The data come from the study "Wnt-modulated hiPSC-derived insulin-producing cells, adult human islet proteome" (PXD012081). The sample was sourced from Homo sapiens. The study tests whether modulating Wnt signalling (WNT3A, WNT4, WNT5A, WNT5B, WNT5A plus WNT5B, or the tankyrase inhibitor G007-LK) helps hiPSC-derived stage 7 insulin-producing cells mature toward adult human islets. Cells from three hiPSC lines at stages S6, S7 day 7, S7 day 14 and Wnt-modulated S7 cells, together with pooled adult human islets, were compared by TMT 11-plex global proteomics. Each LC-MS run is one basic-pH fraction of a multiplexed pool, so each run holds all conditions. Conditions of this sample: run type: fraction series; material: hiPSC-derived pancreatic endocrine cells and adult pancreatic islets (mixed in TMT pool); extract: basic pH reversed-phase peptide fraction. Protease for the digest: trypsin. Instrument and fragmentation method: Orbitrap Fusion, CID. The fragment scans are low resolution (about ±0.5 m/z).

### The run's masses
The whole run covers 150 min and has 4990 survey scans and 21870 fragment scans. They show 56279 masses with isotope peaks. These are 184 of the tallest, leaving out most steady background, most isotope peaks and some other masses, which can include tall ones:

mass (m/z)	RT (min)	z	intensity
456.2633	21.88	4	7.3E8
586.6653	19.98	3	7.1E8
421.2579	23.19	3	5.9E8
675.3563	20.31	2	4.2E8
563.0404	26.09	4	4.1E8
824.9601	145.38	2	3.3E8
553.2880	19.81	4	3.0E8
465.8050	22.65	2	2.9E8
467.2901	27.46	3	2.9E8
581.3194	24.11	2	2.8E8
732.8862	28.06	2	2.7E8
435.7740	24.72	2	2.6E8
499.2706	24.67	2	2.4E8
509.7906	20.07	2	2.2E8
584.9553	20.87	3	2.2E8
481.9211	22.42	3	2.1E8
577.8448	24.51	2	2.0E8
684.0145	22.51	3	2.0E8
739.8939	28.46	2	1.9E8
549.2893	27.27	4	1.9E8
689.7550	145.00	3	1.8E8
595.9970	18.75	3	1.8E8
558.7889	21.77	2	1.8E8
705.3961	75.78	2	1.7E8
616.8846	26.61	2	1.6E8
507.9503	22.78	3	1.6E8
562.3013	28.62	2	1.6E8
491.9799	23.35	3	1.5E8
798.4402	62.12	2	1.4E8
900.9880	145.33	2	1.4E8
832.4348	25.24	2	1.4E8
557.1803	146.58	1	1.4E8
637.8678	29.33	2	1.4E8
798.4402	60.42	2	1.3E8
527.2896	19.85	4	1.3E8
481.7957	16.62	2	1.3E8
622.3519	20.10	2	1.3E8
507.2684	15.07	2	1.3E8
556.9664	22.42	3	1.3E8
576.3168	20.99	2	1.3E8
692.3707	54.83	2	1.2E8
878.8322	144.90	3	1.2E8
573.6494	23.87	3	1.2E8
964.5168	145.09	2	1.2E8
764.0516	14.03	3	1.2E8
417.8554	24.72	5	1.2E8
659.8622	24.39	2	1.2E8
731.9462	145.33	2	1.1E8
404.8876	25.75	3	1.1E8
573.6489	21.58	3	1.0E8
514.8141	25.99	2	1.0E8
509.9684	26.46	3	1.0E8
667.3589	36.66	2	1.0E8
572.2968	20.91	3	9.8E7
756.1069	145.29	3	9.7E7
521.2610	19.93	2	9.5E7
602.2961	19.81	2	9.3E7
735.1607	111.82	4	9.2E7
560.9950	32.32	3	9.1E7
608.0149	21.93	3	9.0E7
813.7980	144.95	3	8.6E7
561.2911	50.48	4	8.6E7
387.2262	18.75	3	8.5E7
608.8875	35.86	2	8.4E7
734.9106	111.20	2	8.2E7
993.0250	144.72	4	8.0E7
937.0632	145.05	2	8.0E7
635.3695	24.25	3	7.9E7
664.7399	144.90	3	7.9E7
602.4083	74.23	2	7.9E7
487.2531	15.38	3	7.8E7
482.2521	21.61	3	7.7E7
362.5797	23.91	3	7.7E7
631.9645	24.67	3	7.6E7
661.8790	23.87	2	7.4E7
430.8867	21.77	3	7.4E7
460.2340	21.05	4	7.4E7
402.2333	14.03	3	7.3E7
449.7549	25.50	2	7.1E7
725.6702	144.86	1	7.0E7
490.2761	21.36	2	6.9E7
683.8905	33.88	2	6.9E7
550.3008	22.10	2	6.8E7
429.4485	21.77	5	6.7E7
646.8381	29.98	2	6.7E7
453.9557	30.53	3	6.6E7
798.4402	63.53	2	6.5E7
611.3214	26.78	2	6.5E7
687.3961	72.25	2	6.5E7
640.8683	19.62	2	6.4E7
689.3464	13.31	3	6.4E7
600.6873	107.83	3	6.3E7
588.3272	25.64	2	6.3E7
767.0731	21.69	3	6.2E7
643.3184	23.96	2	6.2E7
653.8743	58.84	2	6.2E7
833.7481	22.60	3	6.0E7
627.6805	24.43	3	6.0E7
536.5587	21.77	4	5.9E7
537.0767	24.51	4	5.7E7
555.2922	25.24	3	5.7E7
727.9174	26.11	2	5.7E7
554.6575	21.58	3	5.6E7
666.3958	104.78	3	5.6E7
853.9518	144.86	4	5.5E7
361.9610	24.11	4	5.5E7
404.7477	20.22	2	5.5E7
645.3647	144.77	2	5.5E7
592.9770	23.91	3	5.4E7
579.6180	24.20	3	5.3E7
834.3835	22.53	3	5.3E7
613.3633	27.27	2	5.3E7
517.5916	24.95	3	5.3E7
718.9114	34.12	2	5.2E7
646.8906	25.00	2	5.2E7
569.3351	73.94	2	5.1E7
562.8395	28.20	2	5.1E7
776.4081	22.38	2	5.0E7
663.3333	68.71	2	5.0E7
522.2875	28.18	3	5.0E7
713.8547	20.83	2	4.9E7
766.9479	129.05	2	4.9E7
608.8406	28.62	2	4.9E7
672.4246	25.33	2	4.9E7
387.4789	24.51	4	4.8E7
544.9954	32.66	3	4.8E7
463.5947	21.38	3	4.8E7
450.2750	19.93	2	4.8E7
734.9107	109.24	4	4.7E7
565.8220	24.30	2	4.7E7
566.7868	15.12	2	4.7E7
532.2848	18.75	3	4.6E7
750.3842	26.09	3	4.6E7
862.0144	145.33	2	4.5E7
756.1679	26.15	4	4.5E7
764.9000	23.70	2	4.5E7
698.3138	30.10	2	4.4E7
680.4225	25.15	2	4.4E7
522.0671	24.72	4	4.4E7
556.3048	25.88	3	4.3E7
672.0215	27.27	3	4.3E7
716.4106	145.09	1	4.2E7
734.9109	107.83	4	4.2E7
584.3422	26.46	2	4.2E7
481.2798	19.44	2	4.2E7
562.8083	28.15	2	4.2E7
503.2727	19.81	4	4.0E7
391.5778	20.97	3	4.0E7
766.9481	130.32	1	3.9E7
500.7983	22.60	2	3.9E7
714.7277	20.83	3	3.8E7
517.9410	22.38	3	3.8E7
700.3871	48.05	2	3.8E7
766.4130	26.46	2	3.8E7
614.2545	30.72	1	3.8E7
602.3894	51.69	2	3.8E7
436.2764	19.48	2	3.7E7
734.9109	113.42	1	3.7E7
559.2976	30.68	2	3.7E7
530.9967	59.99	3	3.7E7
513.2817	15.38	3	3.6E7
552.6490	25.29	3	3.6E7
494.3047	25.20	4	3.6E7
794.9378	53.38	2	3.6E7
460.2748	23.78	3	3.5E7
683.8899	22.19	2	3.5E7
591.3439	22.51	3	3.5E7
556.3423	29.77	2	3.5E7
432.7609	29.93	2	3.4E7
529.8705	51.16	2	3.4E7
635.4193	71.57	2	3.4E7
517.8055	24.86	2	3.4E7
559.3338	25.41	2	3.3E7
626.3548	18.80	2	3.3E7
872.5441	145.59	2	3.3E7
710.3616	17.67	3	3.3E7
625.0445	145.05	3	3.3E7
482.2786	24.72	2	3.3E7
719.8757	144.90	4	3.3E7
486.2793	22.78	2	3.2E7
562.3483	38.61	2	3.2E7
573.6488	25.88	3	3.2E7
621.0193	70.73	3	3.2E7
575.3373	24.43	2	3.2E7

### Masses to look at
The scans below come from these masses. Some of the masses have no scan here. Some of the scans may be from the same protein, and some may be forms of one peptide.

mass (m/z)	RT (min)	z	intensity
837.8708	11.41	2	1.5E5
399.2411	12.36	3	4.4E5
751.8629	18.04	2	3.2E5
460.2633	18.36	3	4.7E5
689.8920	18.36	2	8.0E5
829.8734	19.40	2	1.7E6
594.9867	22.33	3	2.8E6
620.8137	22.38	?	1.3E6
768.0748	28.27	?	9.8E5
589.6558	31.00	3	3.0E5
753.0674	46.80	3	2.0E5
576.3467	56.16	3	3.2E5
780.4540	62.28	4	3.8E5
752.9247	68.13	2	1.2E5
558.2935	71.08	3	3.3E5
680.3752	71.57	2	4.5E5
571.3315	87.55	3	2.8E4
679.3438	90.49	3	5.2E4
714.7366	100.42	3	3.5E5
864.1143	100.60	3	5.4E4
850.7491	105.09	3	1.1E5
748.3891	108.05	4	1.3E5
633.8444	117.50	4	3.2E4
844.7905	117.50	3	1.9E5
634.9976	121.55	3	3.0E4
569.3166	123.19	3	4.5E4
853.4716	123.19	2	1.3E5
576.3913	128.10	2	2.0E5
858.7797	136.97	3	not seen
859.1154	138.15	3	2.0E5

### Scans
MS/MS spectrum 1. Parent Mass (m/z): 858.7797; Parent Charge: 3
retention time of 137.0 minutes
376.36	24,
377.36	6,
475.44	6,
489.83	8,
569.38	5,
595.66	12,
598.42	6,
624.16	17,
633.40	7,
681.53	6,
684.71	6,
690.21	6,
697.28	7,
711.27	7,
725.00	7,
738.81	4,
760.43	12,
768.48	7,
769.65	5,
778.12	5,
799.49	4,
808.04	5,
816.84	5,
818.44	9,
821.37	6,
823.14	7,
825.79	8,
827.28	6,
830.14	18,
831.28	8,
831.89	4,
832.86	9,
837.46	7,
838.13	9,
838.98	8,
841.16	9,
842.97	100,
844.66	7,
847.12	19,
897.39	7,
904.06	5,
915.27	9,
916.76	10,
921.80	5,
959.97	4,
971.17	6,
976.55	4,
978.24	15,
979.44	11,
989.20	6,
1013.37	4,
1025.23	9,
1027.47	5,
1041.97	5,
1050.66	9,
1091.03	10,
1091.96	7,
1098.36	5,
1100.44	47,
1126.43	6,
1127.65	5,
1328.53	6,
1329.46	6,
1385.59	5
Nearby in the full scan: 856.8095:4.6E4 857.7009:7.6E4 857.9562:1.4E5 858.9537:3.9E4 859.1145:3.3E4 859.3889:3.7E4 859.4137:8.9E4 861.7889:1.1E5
Rank 1: [TMT6plex]-LLIQAEQTSDGPNPC[Carbamidomethyl]DMVK[TMT6plex]
Probability: 0.99
Source protein: Voltage-dependent calcium channel subunit alpha-2/delta-1 (CACNA2D1, P54289)
Ion assignments:
1100.44,b18(2+)
847.12,b14(2+)
830.14,y13-H2O(2+)
624.16,y9(2+)
978.24,y6
595.66,y8(2+)
1091.03,b18-H2O(2+)
838.13,b14-H2O(2+)
1025.23,b7
1050.66,b17(2+)
489.83,y6(2+)
897.39,b6
697.28,b4
768.48,b5
1126.43,b8
1328.53,b10
1329.46,b10 isotope
569.38,b3
1385.59,b11

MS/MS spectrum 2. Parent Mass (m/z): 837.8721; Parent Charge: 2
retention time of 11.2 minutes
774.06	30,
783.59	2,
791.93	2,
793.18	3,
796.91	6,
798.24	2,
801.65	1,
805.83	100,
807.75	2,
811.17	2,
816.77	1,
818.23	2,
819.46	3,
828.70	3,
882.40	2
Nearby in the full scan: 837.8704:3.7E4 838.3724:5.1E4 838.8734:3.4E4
Rank 1: [TMT6plex]-TTSSM[Oxidation]EPNEM[Oxidation]MR
Probability: 0.30
Other possibilities: [TMT6plex]-TTSSM[Oxidation]EPNEMM[Oxidation]R - 0.25
Localization is not certain.
Source protein: Serine/threonine-protein kinase MARK2 (MARK2, Q7KZI7), if the peptide is right
Ion assignments, taking the likeliest candidate:
793.18,y6

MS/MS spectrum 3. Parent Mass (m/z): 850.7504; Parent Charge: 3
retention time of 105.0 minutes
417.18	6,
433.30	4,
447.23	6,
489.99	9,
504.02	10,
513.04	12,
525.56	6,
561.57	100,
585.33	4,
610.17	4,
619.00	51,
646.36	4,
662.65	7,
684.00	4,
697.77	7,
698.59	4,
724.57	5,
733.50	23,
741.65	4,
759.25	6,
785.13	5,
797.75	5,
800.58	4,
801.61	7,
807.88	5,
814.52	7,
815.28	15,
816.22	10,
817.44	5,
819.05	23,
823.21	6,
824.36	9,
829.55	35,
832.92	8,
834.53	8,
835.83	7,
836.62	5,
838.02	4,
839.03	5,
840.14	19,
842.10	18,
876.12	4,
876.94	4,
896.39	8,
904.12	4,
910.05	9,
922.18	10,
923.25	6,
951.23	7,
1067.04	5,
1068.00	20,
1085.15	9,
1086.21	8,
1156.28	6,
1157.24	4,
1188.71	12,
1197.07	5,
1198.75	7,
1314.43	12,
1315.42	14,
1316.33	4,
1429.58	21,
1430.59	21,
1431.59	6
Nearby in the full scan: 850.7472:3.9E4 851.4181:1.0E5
Rank 1: [TMT6plex]-SREYQLN[Deamidated]DSAAYYLNDLER
Probability: 0.95
Source protein: Guanine nucleotide-binding protein G(i) subunit alpha-2 (GNAI2, P04899)
Ion assignments:
561.57,b7(2+)
619.00,b8(2+)
829.55,y14(2+)
733.50,b11(2+)
1430.59,y12 isotope
1429.58,y12
1068.00,b16(2+)
815.28,b12(2+)
1314.43,y11
1188.71,b18(2+)
922.18,y7
504.02,b6(2+)
1085.15,y8
896.39,b13(2+)
697.77,b10(2+)
759.25,y6
447.23,b5(2+)
923.25,y7 isotope
1156.28,y9
417.18,y3
1157.24,y9 isotope

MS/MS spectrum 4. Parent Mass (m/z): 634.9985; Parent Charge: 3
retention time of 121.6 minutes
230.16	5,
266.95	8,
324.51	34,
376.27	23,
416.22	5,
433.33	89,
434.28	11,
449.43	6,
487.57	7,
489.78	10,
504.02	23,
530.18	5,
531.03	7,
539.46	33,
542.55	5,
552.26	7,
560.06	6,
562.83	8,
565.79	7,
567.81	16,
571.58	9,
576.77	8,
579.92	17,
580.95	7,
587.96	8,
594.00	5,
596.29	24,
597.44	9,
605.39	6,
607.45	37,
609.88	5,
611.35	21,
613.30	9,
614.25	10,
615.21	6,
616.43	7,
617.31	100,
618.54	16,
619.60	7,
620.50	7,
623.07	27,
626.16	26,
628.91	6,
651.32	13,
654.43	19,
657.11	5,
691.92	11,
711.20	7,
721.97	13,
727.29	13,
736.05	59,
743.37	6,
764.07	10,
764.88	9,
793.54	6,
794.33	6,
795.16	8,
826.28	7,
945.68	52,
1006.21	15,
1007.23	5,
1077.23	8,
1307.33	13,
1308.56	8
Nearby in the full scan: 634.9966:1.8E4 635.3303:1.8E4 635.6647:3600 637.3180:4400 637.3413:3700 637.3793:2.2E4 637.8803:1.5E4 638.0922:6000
Rank 1: no peptide assigned

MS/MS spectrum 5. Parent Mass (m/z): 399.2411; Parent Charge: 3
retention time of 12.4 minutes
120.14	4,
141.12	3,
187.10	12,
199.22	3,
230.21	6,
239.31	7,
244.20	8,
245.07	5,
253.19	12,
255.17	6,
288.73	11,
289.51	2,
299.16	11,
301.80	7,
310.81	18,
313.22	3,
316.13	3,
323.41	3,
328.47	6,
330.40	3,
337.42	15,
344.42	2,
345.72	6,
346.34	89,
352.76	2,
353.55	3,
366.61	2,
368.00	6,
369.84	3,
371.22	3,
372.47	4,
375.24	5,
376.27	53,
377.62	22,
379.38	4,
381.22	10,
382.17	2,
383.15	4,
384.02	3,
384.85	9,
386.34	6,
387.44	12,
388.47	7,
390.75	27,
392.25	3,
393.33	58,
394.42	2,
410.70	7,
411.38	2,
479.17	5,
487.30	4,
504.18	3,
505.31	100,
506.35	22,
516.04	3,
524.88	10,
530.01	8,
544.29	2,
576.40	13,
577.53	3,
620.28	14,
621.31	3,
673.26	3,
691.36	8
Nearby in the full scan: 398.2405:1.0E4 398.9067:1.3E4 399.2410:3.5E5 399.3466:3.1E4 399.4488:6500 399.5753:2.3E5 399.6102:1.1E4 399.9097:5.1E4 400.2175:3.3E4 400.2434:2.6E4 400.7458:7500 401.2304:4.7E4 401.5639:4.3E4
Rank 1: [TMT6plex]-FAGDSLK[TMT6plex]
Probability: 0.95
Source protein: Dystonin (DST, Q03001)
Ion assignments:
505.31,b3
346.34,y4(2+)
393.33,precursor-H2O(3+)
376.27,y1
506.35,b3 isotope
310.81,b4(2+)
337.42,y4-H2O(2+)
620.28,b4
576.40,y3
253.19,b3(2+)
288.73,y3(2+)
691.36,y4
487.30,b3-H2O
120.14,F immonium
577.53,y3 isotope
621.31,b4 isotope

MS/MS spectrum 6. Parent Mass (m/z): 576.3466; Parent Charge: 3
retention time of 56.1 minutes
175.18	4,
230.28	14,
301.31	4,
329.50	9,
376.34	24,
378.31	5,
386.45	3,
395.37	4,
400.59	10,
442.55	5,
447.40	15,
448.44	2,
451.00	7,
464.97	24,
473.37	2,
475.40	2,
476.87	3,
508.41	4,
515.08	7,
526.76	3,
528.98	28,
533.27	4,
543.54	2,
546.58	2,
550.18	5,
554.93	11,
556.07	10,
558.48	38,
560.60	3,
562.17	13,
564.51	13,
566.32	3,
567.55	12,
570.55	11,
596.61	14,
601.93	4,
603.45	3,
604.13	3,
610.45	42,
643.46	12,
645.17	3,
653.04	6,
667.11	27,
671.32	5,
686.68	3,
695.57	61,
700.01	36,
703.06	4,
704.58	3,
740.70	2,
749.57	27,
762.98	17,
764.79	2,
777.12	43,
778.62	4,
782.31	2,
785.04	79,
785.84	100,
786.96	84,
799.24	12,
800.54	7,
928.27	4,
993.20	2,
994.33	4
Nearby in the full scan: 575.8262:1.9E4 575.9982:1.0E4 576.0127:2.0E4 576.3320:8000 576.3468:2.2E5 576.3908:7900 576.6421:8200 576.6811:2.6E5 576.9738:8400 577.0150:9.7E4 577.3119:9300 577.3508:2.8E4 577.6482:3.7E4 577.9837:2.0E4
Rank 1: [TMT6plex]-VLK[TMT6plex]EQYLGYR
Probability: 0.99
Source protein: Nucleoporin p58/p45 (NUP58, Q9BVL2)
Ion assignments:
695.57,b8(2+)
777.12,b9(2+)
610.45,b6(2+)
700.01,y9(2+)
528.98,b5(2+)
667.11,b7(2+)
464.97,y7(2+) or b4(2+)
799.24,y6
643.46,y8(2+)
570.55,precursor-H2O(3+)
400.59,b3(2+) or y6(2+)
671.32,y5
508.41,y4
175.18,y1
301.31,a1
395.37,y3

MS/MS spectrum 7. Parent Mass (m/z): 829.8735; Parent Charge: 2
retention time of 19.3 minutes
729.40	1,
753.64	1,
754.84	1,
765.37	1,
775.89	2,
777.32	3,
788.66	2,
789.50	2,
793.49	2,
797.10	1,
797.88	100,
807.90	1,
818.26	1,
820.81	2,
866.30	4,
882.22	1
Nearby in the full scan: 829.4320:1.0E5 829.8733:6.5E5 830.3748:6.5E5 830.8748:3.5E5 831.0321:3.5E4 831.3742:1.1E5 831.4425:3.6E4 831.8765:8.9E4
Rank 1: [TMT6plex]-TTSSM[Oxidation]EPNEMMR
Probability: 0.40
Other possibilities: [TMT6plex]-TTSSMEPNEM[Oxidation]MR - 0.10; [TMT6plex]-TTSSMEPNEMM[Oxidation]R - 0.10
Localization is not certain.
Source protein: Serine/threonine-protein kinase MARK2 (MARK2, Q7KZI7), if the peptide is right
Ion assignments, taking the likeliest candidate:
777.32,y6
820.81,precursor-H2O(2+)

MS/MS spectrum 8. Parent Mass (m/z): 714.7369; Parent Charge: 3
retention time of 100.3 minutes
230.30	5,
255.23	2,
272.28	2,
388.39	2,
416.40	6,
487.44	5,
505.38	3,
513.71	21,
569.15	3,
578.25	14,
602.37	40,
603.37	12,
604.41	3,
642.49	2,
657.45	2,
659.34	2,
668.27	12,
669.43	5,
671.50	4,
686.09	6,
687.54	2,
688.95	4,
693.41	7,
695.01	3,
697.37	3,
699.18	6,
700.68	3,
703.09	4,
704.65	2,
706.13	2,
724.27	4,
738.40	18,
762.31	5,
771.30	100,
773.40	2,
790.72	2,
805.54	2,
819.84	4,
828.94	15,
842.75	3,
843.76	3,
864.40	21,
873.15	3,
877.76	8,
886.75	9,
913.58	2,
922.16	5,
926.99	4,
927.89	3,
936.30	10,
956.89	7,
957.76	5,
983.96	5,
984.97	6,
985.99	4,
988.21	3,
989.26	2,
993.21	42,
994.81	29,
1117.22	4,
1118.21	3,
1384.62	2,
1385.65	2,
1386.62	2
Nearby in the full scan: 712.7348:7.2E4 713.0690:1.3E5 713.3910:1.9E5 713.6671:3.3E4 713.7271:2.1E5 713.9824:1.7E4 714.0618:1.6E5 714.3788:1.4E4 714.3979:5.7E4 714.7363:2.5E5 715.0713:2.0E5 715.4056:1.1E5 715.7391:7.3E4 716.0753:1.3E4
Rank 1: [TMT6plex]-WAN[Deamidated]GLSEEK[TMT6plex]PLSVPR
Probability: 0.99
Source protein: Transmembrane protein 161A (TMEM161A, Q9NX61)
Ion assignments:
771.30,y12(2+)
602.37,b3
864.40,y14(2+)
513.71,y7(2+)
738.40,b9(2+)
828.94,y13(2+)
578.25,y8(2+)
603.37,b3 isotope
668.27,y6
936.30,b13(2+)
886.75,b12(2+)
877.76,b12-H2O(2+)
416.40,b1
686.09,y10(2+)
487.44,b2
669.43,y6 isotope
272.28,y2
659.34,b4

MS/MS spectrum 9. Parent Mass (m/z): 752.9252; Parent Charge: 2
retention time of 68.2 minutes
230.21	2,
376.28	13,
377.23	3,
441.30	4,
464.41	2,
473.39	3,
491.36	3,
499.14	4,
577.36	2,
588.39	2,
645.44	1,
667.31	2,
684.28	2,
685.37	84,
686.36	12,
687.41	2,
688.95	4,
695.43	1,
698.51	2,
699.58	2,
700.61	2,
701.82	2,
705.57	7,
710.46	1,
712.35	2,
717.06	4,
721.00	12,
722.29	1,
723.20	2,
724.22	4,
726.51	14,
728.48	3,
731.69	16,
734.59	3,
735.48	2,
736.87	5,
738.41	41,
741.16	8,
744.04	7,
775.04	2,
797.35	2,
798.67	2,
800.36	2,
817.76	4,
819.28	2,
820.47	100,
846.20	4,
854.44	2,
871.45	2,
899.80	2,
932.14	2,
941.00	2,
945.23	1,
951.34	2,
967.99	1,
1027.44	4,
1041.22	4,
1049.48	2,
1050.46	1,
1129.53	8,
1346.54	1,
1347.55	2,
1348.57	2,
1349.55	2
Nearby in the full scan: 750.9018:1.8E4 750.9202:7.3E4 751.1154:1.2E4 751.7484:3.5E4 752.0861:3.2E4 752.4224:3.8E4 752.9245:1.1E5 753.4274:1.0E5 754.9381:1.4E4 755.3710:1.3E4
Rank 1: [TMT6plex]-FSLQDPPN[Deamidated]K[TMT6plex]
Probability: 0.99
Source protein: UDP-glucose 6-dehydrogenase (UGDH, O60701)
Ion assignments:
820.47,b5
685.37,y4
376.28,y1
686.36,y4 isotope
1129.53,b8
705.57,b4
744.04,precursor-H2O(2+)
473.39,y2-H2O
491.36,y2
377.23,b1
577.36,b3
667.31,y4-H2O
588.39,y3

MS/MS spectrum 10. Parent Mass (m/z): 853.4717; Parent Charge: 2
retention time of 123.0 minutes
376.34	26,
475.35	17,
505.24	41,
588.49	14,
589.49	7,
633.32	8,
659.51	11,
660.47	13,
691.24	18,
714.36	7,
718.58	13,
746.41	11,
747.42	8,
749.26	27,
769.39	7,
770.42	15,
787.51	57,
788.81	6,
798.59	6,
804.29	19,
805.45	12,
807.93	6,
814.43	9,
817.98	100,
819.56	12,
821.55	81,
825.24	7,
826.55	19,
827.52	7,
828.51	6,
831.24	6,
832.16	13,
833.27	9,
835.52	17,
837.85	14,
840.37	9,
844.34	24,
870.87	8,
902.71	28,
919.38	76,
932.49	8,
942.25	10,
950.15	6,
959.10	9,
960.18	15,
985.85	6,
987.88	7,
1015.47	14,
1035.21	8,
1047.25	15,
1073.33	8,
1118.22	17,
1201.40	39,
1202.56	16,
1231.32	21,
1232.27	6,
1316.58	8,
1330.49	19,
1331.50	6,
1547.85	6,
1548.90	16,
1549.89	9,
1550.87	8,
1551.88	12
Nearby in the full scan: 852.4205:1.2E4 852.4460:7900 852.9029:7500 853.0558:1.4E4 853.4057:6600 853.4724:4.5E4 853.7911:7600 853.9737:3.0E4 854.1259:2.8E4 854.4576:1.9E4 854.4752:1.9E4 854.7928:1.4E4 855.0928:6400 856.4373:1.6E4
Rank 1: [TMT6plex]-C[Carbamidomethyl]DWIDQAIVK[TMT6plex]
Probability: 0.99
Source protein: Dystonin (DST, Q03001)
Ion assignments:
919.38,b5
787.51,y5
505.24,b2
1201.40,y8
902.71,y6
376.34,y1
844.34,precursor-H2O(2+)
1231.32,b8
804.29,b4
1330.49,b9
691.24,b3
1118.22,b7
475.35,y2
1202.56,y8 isotope
1047.25,b6
770.42,y5-NH3
1015.47,y7
588.49,y3
805.45,b4 isotope
659.51,y4
1316.58,y9
589.49,y3 isotope
769.39,y5-H2O
1331.50,b9 isotope
1232.27,b8 isotope

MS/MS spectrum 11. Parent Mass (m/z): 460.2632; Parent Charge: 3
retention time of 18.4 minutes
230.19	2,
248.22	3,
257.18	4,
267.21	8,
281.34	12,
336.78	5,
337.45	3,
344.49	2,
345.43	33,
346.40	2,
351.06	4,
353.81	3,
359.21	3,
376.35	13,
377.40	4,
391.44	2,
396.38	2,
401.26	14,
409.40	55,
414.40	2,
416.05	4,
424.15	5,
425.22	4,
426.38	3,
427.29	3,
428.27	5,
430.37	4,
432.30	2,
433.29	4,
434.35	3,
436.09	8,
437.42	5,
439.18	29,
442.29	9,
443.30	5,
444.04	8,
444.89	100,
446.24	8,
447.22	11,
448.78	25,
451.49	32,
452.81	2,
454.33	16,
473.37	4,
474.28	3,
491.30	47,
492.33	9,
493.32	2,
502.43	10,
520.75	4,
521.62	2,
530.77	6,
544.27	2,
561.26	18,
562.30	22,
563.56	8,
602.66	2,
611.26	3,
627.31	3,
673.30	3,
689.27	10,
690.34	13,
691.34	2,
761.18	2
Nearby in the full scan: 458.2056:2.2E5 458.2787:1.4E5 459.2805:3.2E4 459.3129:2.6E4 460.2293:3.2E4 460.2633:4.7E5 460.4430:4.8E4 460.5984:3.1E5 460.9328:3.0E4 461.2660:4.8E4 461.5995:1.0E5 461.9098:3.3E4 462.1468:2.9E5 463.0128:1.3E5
Rank 1: [TMT6plex]-M[Oxidation]AIQQADK[TMT6plex]
Probability: 0.99
Source protein: N-alpha-acetyltransferase 25, NatB auxiliary subunit (NAA25, Q14CX7)
Ion assignments:
444.89,b6(2+)
409.40,b5(2+)
491.30,y2
345.43,b4(2+) or y4(2+)
562.30,y3
561.26,b3
454.33,precursor-H2O(3+)
376.35,y1
690.34,y4
689.27,b4
502.43,b7(2+)
492.33,y2 isotope
377.40,y1 isotope
359.21,y1-NH3
691.34,y4 isotope

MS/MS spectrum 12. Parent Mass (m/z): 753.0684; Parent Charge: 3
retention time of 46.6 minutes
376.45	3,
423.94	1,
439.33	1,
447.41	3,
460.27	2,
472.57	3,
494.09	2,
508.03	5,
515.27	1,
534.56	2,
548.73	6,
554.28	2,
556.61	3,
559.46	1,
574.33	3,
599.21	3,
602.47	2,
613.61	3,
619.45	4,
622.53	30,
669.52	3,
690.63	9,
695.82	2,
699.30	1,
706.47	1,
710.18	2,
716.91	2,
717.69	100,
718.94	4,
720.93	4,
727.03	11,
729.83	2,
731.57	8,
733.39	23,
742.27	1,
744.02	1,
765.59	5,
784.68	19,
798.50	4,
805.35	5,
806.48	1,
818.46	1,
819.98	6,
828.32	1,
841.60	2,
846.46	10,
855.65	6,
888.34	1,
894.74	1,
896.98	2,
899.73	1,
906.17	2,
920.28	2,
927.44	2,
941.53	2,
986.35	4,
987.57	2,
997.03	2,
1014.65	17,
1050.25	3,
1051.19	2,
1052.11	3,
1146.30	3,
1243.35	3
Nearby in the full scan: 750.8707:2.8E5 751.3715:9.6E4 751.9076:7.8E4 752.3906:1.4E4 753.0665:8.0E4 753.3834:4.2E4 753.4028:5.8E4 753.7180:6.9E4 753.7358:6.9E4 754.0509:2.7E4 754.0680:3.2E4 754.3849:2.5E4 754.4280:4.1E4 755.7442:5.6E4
Rank 1: [TMT6plex]-RSEPFPAPPEDDAATAK[TMT6plex]
Probability: 0.99
Source protein: Katanin p80 WD40 repeat-containing subunit B1 (KATNB1, Q9BVA0)
Ion assignments:
717.69,b11-H2O(2+)
622.53,y10(2+)
784.68,b12(2+)
1014.65,b7
727.03,b11(2+)
846.46,b5
690.63,y5
855.65,b14(2+)
508.03,b7(2+)
619.45,y4
556.61,b8(2+)
472.57,b6(2+)
669.52,b10(2+)
447.41,y2
376.45,y1
941.53,b16(2+)
906.17,b15(2+)

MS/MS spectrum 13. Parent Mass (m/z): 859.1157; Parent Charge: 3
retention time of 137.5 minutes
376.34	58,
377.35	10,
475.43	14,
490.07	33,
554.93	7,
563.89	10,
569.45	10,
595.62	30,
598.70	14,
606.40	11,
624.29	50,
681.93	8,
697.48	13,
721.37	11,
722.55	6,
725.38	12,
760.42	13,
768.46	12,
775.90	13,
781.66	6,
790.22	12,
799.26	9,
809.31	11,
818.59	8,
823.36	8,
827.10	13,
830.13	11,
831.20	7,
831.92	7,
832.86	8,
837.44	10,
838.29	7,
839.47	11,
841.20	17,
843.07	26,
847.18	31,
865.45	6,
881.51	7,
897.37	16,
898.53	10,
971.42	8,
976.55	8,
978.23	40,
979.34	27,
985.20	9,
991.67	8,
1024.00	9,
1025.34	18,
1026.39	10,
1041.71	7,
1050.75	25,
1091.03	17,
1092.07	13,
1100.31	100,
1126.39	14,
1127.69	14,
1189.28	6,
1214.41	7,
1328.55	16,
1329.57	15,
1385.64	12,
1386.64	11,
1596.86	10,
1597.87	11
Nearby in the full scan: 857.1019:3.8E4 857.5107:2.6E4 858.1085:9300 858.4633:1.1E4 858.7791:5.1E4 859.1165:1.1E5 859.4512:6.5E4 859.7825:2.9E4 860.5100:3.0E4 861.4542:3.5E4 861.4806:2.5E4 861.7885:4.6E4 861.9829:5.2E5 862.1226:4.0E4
Rank 1: [TMT6plex]-LLIQAEQTSDGPNPC[Carbamidomethyl]DMVK[TMT6plex] at M+1
Probability: 0.90
Other possibilities: [TMT6plex]-LLIQAEQTSDGPN[Deamidated]PC[Carbamidomethyl]DMVK[TMT6plex] - 0.10
The 1 Da shift has two readings: isotope or deamidation.
Source protein: Voltage-dependent calcium channel subunit alpha-2/delta-1 (CACNA2D1, P54289)
Ion assignments, taking the likeliest candidate:
1100.31,b18(2+)
376.34,y1
624.29,y9(2+)
978.23,y6
490.07,y6(2+)
847.18,b14(2+)
595.62,y8(2+)
979.34,y6 isotope
1050.75,b17(2+) or y17-H2O(2+)
1025.34,b7
1091.03,b18-H2O(2+)
1328.55,b10
897.37,b6
1329.57,b10 isotope
1126.39,b8
697.48,b4
768.46,b5
1385.64,b11
1386.64,b11 isotope
606.40,y3
839.47,y13(2+)
1597.87,b13 isotope
721.37,y4
563.89,b8(2+)
898.53,b6 isotope
1026.39,b7 isotope
377.35,y1 isotope
1596.86,b13
799.26,b13(2+)
985.20,b16(2+)
881.51,y5
722.55,y4 isotope
1189.28,y8

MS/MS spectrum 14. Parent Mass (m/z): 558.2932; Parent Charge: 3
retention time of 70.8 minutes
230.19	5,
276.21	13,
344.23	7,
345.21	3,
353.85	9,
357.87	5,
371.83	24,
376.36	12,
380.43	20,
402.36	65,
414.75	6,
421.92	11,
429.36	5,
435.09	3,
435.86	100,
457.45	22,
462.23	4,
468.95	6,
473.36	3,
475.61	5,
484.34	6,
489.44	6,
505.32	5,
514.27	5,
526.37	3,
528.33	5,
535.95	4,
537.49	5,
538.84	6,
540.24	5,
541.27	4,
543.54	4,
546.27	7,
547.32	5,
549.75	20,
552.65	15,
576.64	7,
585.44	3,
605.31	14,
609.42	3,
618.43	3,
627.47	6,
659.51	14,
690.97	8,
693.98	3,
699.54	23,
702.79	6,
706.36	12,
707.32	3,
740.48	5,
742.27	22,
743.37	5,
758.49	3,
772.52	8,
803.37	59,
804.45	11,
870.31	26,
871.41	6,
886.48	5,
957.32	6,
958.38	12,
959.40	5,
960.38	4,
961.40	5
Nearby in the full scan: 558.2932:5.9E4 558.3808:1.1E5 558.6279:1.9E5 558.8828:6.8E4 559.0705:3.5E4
Rank 1: [TMT6plex]-DFLHQPPFGETR
Probability: 0.99
Source protein: Transmembrane protein 161A (TMEM161A, Q9NX61)
Ion assignments:
435.86,b5(2+)
402.36,y7(2+)
803.37,y7
870.31,b5
371.83,b4(2+)
699.54,b10(2+)
742.27,b4
552.65,precursor-H2O(3+)
605.31,b3
276.21,y2
706.36,y6
804.45,y7 isotope
353.85,y6(2+)
871.41,b5 isotope
484.34,b6(2+)
743.37,b4 isotope
462.23,y4
707.32,y6 isotope

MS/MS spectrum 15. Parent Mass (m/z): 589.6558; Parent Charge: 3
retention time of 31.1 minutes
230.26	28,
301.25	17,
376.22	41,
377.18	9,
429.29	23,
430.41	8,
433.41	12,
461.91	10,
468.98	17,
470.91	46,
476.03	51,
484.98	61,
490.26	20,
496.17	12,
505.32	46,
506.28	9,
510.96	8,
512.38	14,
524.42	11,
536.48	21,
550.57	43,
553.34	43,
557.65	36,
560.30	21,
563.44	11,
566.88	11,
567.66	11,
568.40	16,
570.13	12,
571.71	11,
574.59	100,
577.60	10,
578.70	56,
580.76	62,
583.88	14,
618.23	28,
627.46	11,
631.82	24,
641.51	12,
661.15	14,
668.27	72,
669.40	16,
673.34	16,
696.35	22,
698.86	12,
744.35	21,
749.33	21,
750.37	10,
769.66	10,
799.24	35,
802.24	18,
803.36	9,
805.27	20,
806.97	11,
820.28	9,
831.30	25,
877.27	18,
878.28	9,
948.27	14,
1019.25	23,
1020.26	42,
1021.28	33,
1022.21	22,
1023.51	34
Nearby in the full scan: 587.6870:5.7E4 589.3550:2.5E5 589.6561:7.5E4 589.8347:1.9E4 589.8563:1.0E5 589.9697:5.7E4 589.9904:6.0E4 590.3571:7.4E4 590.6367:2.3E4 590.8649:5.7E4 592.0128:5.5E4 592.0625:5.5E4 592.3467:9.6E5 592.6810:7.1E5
Rank 1: [TMT6plex]-TLTAQSHMYEK[TMT6plex]
Probability: 0.98
Source protein: Dystonin (DST, Q03001)
Ion assignments:
668.27,y3
484.98,b7(2+)
505.32,y2
550.57,b8(2+)
376.22,y1
799.24,y4
1023.51,y6
831.30,b6
631.82,b9(2+)
696.35,b10(2+)
744.35,b5
468.98,y5(2+)
669.40,y3 isotope
583.88,precursor-H2O(3+)
512.38,y6(2+)
506.28,y2 isotope
377.18,y1 isotope

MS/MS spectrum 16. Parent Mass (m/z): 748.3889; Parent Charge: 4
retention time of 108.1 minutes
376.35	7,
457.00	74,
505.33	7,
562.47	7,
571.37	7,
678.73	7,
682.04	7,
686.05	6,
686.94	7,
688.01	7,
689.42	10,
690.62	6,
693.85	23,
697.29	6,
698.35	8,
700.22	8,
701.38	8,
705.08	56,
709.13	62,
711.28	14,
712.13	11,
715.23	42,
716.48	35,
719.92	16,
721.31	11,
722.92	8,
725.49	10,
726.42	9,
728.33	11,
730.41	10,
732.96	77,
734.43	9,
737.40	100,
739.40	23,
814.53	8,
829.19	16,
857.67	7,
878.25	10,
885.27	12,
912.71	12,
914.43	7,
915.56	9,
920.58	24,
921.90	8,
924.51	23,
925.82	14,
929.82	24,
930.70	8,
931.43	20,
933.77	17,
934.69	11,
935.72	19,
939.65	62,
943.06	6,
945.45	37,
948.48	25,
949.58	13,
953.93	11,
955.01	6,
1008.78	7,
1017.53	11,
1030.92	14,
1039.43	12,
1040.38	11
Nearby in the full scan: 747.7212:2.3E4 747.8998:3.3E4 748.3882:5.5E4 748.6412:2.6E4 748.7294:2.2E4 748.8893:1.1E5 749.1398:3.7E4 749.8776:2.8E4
Rank 1: unknown

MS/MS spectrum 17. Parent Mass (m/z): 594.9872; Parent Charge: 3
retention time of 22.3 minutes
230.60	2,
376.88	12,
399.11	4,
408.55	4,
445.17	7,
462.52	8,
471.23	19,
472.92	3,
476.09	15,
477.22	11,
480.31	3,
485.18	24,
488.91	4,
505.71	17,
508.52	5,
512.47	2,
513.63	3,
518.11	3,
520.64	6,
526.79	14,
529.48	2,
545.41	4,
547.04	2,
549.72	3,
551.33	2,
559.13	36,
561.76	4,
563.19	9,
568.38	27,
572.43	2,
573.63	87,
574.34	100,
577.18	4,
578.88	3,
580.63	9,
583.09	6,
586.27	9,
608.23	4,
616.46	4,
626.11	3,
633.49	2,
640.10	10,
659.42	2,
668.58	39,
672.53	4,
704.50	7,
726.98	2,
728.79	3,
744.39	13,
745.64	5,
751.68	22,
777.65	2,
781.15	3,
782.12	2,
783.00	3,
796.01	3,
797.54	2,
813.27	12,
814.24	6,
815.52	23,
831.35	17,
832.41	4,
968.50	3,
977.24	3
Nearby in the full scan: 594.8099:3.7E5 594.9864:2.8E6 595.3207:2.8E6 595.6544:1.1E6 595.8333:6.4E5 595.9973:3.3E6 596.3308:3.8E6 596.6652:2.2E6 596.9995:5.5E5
Relative to scan 15, the neutral mass is about 15.99 Da heavier. The peaks in common include scan 15's b5, b6 and y3. Shifted by that mass, divided by the ion's charge: that scan's b9(2+) to 640.10, b10(2+) to 704.50, y4 to 815.52.
Rank 1: [TMT6plex]-TLTAQSHM[Oxidation]YEK[TMT6plex]
Probability: 0.99
Source protein: Dystonin (DST, Q03001)
Ion assignments:
668.58,y3
485.18,b7(2+) or y10(3+)
815.52,y4
831.35,b6
476.09,b7-H2O(2+)
744.39,b5
640.10,b9(2+)
704.50,b10(2+)
545.41,b3
832.41,b6 isotope
616.46,b4
968.50,b7
797.54,y4-H2O
726.98,y10(2+)

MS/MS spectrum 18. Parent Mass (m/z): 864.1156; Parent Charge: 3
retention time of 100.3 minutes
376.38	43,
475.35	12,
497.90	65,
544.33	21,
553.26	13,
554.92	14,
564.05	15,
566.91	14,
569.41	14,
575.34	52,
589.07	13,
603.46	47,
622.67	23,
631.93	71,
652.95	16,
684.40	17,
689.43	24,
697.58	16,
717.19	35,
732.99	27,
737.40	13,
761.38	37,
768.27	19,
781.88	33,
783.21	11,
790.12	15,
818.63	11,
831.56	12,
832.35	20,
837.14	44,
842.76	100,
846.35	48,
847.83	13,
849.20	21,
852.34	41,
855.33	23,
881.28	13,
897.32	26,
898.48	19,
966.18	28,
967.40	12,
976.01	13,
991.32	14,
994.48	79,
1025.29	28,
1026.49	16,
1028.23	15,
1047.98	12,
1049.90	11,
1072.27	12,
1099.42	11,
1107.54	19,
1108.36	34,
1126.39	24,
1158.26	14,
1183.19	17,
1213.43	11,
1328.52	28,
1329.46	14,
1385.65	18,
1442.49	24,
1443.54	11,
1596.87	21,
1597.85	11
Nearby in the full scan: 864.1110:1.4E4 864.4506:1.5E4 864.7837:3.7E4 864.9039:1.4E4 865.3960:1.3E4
Compared with scan 1, this peptide measures about 16.01 Da heavier. Shared peaks include scan 1's b3, b5, b7, b8, b10 and b11. Shifted by that mass, divided by the ion's charge: scan 1's y6 to 994.48, y6(2+) to 497.90, y8(2+) to 603.46, y9(2+) to 631.93.
Rank 1: [TMT6plex]-LLIQAEQTSDGPNPC[Carbamidomethyl]DM[Oxidation]VK[TMT6plex]
Probability: 0.99
Source protein: Voltage-dependent calcium channel subunit alpha-2/delta-1 (CACNA2D1, P54289)
Ion assignments:
994.48,y6
631.93,y9(2+)
497.90,y6(2+)
603.46,y8(2+)
376.38,y1
1108.36,y7
1328.52,b10
1025.29,b7
732.99,y11(2+) or b12-H2O(2+)
897.32,y5
1126.39,b8
689.43,y10(2+)
1596.87,b13
768.27,b5
1385.65,b11
684.40,b11-H2O(2+)
1026.49,b7 isotope
569.41,b3
1329.46,b10 isotope
847.83,b14(2+) or y13(2+)
737.40,y4
976.01,b16-H2O(2+)
475.35,y2
1597.85,b13 isotope
1213.43,b9
783.21,y12(2+)

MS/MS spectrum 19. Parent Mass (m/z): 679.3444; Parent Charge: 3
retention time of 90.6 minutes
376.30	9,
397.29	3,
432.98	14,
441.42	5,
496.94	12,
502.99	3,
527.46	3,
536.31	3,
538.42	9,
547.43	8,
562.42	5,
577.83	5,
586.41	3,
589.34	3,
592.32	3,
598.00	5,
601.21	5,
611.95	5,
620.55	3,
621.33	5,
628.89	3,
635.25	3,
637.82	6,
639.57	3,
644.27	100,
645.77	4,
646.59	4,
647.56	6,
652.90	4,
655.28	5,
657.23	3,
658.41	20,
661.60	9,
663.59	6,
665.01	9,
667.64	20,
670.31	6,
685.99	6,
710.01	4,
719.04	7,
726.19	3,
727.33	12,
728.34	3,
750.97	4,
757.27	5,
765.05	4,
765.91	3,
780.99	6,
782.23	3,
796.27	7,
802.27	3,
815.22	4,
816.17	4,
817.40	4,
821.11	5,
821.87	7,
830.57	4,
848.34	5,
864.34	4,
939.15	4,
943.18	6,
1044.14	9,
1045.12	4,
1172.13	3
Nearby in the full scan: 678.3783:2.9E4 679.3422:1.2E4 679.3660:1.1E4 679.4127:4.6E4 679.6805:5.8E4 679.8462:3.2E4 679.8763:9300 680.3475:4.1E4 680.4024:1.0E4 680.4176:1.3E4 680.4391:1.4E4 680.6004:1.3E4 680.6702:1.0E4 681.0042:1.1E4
Rank 1: [TMT6plex]-ALIAEHQTFMEEMTR
Probability: 0.99
Source protein: Dystonin (DST, Q03001) (or a close relative)
Ion assignments:
432.98,b6(2+)
727.33,b5
496.94,b7(2+)
1044.14,y8
538.42,b8-H2O(2+)
665.01,y5
796.27,y6
943.18,y7
655.28,y10(2+)
864.34,b6
1045.12,y8 isotope
728.34,b5 isotope

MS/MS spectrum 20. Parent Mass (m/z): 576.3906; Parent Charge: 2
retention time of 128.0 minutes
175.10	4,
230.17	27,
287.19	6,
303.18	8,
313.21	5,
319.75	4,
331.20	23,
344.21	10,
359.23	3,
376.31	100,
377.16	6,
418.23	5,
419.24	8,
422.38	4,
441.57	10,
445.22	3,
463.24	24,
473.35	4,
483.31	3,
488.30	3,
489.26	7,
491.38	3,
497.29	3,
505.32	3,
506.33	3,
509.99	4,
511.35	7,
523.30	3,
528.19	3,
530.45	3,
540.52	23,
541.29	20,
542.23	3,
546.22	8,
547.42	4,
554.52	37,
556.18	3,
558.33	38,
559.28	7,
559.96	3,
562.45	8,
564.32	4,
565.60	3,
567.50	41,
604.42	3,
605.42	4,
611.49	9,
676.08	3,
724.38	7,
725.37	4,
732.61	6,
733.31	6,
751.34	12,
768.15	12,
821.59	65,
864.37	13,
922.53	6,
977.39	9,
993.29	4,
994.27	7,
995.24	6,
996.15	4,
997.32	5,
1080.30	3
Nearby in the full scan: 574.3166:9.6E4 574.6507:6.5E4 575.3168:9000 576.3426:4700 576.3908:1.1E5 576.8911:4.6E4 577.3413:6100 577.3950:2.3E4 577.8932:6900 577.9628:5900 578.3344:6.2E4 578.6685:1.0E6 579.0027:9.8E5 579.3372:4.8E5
Rank 1: [TMT6plex]-TPIPLLLR
Probability: 0.99
Source protein: Helicase SRCAP (SRCAP, Q6ZRS2)
Ion assignments:
821.59,y7
567.50,precursor-H2O(2+)
331.20,b1
864.37,b6
751.34,b5
977.39,b7
611.49,y5
303.18,a1
724.38,y6
725.37,y6 isotope
175.10,y1
497.29,y4-NH3
523.30,b3-H2O

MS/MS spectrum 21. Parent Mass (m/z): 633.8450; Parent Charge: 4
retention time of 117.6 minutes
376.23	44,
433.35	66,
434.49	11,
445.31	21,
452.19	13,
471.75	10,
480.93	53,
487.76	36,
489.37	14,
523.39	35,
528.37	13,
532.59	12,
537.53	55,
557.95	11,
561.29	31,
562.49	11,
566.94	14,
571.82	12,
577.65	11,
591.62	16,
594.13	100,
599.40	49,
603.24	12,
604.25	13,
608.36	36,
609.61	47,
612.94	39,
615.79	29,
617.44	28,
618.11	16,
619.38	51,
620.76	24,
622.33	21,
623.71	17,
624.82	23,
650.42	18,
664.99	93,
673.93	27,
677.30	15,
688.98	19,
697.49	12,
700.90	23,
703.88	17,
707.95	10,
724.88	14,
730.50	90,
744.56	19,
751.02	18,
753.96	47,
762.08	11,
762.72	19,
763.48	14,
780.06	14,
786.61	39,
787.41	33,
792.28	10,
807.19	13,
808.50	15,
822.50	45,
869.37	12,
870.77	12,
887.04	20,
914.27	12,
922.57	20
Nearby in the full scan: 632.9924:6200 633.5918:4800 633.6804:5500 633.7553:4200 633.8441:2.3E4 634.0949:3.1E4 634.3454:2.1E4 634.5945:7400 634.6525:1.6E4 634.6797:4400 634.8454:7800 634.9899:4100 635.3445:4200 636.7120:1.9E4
Rank 1: [TMT6plex]-EGTQEEAASTLLLAEAQQGK[TMT6plex]
Probability: 0.99
Source protein: GH3 domain-containing protein (GHDC, Q8N2G8)
Ion assignments:
664.99,b11-H2O(2+)
730.50,b12(2+)
433.35,y2
480.93,y7(2+)
822.50,b14(2+)
376.23,y1
608.36,b10-H2O(2+)
561.29,y3
617.44,b10(2+)
673.93,b11(2+)
700.90,y11(2+)
922.57,b16(2+)
887.04,b15(2+)
744.56,y12(2+)
650.42,y10(2+)
780.06,y13(2+)
562.49,y3 isotope
434.49,y2 isotope

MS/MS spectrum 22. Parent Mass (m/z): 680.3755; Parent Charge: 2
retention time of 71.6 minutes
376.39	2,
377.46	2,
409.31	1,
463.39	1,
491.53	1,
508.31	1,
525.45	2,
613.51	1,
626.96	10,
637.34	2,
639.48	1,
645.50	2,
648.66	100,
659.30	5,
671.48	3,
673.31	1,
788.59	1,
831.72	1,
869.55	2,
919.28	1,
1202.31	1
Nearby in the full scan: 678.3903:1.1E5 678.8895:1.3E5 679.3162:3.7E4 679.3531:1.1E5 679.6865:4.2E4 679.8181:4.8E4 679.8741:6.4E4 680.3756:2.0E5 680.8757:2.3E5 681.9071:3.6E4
Rank 1: [TMT6plex]-FMEM[Oxidation]LSK[TMT6plex]
Probability: 0.90
Source protein: AP-1 complex subunit beta-1 (AP1B1, Q10567)
Ion assignments:
671.48,precursor-H2O(2+)
637.34,b3
869.55,a5
376.39,y1
463.39,y2
508.31,b2

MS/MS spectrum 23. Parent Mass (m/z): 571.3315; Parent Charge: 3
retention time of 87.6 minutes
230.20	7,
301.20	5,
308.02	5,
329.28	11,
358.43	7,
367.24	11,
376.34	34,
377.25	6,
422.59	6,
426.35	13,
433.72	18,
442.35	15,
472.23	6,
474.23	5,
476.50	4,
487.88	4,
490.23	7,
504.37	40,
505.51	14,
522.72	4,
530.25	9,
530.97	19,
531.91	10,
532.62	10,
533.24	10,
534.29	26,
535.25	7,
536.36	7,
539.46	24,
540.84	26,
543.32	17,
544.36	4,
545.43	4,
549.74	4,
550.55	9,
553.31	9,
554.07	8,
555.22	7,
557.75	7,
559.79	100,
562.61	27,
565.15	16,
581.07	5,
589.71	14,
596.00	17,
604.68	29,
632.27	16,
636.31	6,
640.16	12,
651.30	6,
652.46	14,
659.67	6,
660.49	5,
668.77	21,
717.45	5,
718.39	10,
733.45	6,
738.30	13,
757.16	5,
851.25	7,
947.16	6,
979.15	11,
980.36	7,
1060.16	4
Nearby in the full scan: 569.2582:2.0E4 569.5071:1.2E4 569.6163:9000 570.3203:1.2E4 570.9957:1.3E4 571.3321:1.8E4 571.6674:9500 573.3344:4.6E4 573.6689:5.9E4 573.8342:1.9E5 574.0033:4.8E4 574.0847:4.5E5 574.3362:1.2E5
Rank 1: [TMT6plex]-YLTMLQTQQK[TMT6plex]
Probability: 0.99
Source protein: Dystonin (DST, Q03001)
Ion assignments:
504.37,y2
376.34,y1
604.68,b8(2+)
540.84,b7(2+)
668.77,b9(2+)
596.00,b8-H2O(2+)
632.27,y3
505.51,y2 isotope
738.30,b4
426.35,b5(2+)
367.24,y4(2+)
553.31,y7(2+)
851.25,b5
490.23,b6(2+)
733.45,y4
377.25,y1 isotope
487.88,y6(2+)

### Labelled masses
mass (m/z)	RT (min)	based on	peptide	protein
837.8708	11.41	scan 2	[TMT6plex]-TTSSM[Oxidation]EPNEM[Oxidation]MR (only a guess)	MARK2, if the peptide is right
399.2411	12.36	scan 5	[TMT6plex]-FAGDSLK[TMT6plex]	DST
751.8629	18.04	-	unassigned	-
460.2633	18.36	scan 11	[TMT6plex]-M[Oxidation]AIQQADK[TMT6plex]	NAA25
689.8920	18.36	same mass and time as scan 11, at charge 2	[TMT6plex]-M[Oxidation]AIQQADK[TMT6plex]	NAA25
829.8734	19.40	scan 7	[TMT6plex]-TTSSM[Oxidation]EPNEMMR (only a guess)	MARK2, if the peptide is right
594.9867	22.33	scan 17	[TMT6plex]-TLTAQSHM[Oxidation]YEK[TMT6plex]	DST
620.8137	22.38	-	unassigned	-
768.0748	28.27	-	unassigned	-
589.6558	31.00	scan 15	[TMT6plex]-TLTAQSHMYEK[TMT6plex]	DST
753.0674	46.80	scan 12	[TMT6plex]-RSEPFPAPPEDDAATAK[TMT6plex]	KATNB1
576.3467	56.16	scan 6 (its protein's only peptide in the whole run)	[TMT6plex]-VLK[TMT6plex]EQYLGYR	NUP58 (rests on one peptide)
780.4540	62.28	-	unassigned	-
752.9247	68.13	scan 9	[TMT6plex]-FSLQDPPN[Deamidated]K[TMT6plex]	UGDH
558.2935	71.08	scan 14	[TMT6plex]-DFLHQPPFGETR	TMEM161A
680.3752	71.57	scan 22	[TMT6plex]-FMEM[Oxidation]LSK[TMT6plex]	AP1B1
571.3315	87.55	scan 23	[TMT6plex]-YLTMLQTQQK[TMT6plex]	DST
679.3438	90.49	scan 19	[TMT6plex]-ALIAEHQTFMEEMTR	DST (or a close relative)
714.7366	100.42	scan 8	[TMT6plex]-WAN[Deamidated]GLSEEK[TMT6plex]PLSVPR	TMEM161A
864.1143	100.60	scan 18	[TMT6plex]-LLIQAEQTSDGPNPC[Carbamidomethyl]DM[Oxidation]VK[TMT6plex]	CACNA2D1
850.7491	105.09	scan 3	[TMT6plex]-SREYQLN[Deamidated]DSAAYYLNDLER	GNAI2
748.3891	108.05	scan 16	unassigned	-
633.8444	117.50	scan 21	[TMT6plex]-EGTQEEAASTLLLAEAQQGK[TMT6plex]	GHDC
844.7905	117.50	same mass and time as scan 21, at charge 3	[TMT6plex]-EGTQEEAASTLLLAEAQQGK[TMT6plex]	GHDC
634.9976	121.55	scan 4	unassigned	-
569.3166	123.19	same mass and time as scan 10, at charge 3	[TMT6plex]-C[Carbamidomethyl]DWIDQAIVK[TMT6plex]	DST
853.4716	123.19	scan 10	[TMT6plex]-C[Carbamidomethyl]DWIDQAIVK[TMT6plex]	DST
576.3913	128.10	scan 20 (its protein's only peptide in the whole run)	[TMT6plex]-TPIPLLLR	SRCAP (rests on one peptide)
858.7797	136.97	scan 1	[TMT6plex]-LLIQAEQTSDGPNPC[Carbamidomethyl]DMVK[TMT6plex]	CACNA2D1
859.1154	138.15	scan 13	[TMT6plex]-LLIQAEQTSDGPNPC[Carbamidomethyl]DMVK[TMT6plex] at M+1	CACNA2D1

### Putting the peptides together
- Scans 5, 10, 15, 17, 19 and 23: 5 peptides of Dystonin (DST, Q03001). These scans cover residues 1420-1426, 4728-4737, 4895-4905, 5100-5109 and 7071-7085 of its 7570 residues. 1 of the peptides could also come from a close relative.
- Scans 8 and 14: 2 peptides of Transmembrane protein 161A (TMEM161A, Q9NX61). These scans cover residues 64-78 and 291-302 of its 479 residues.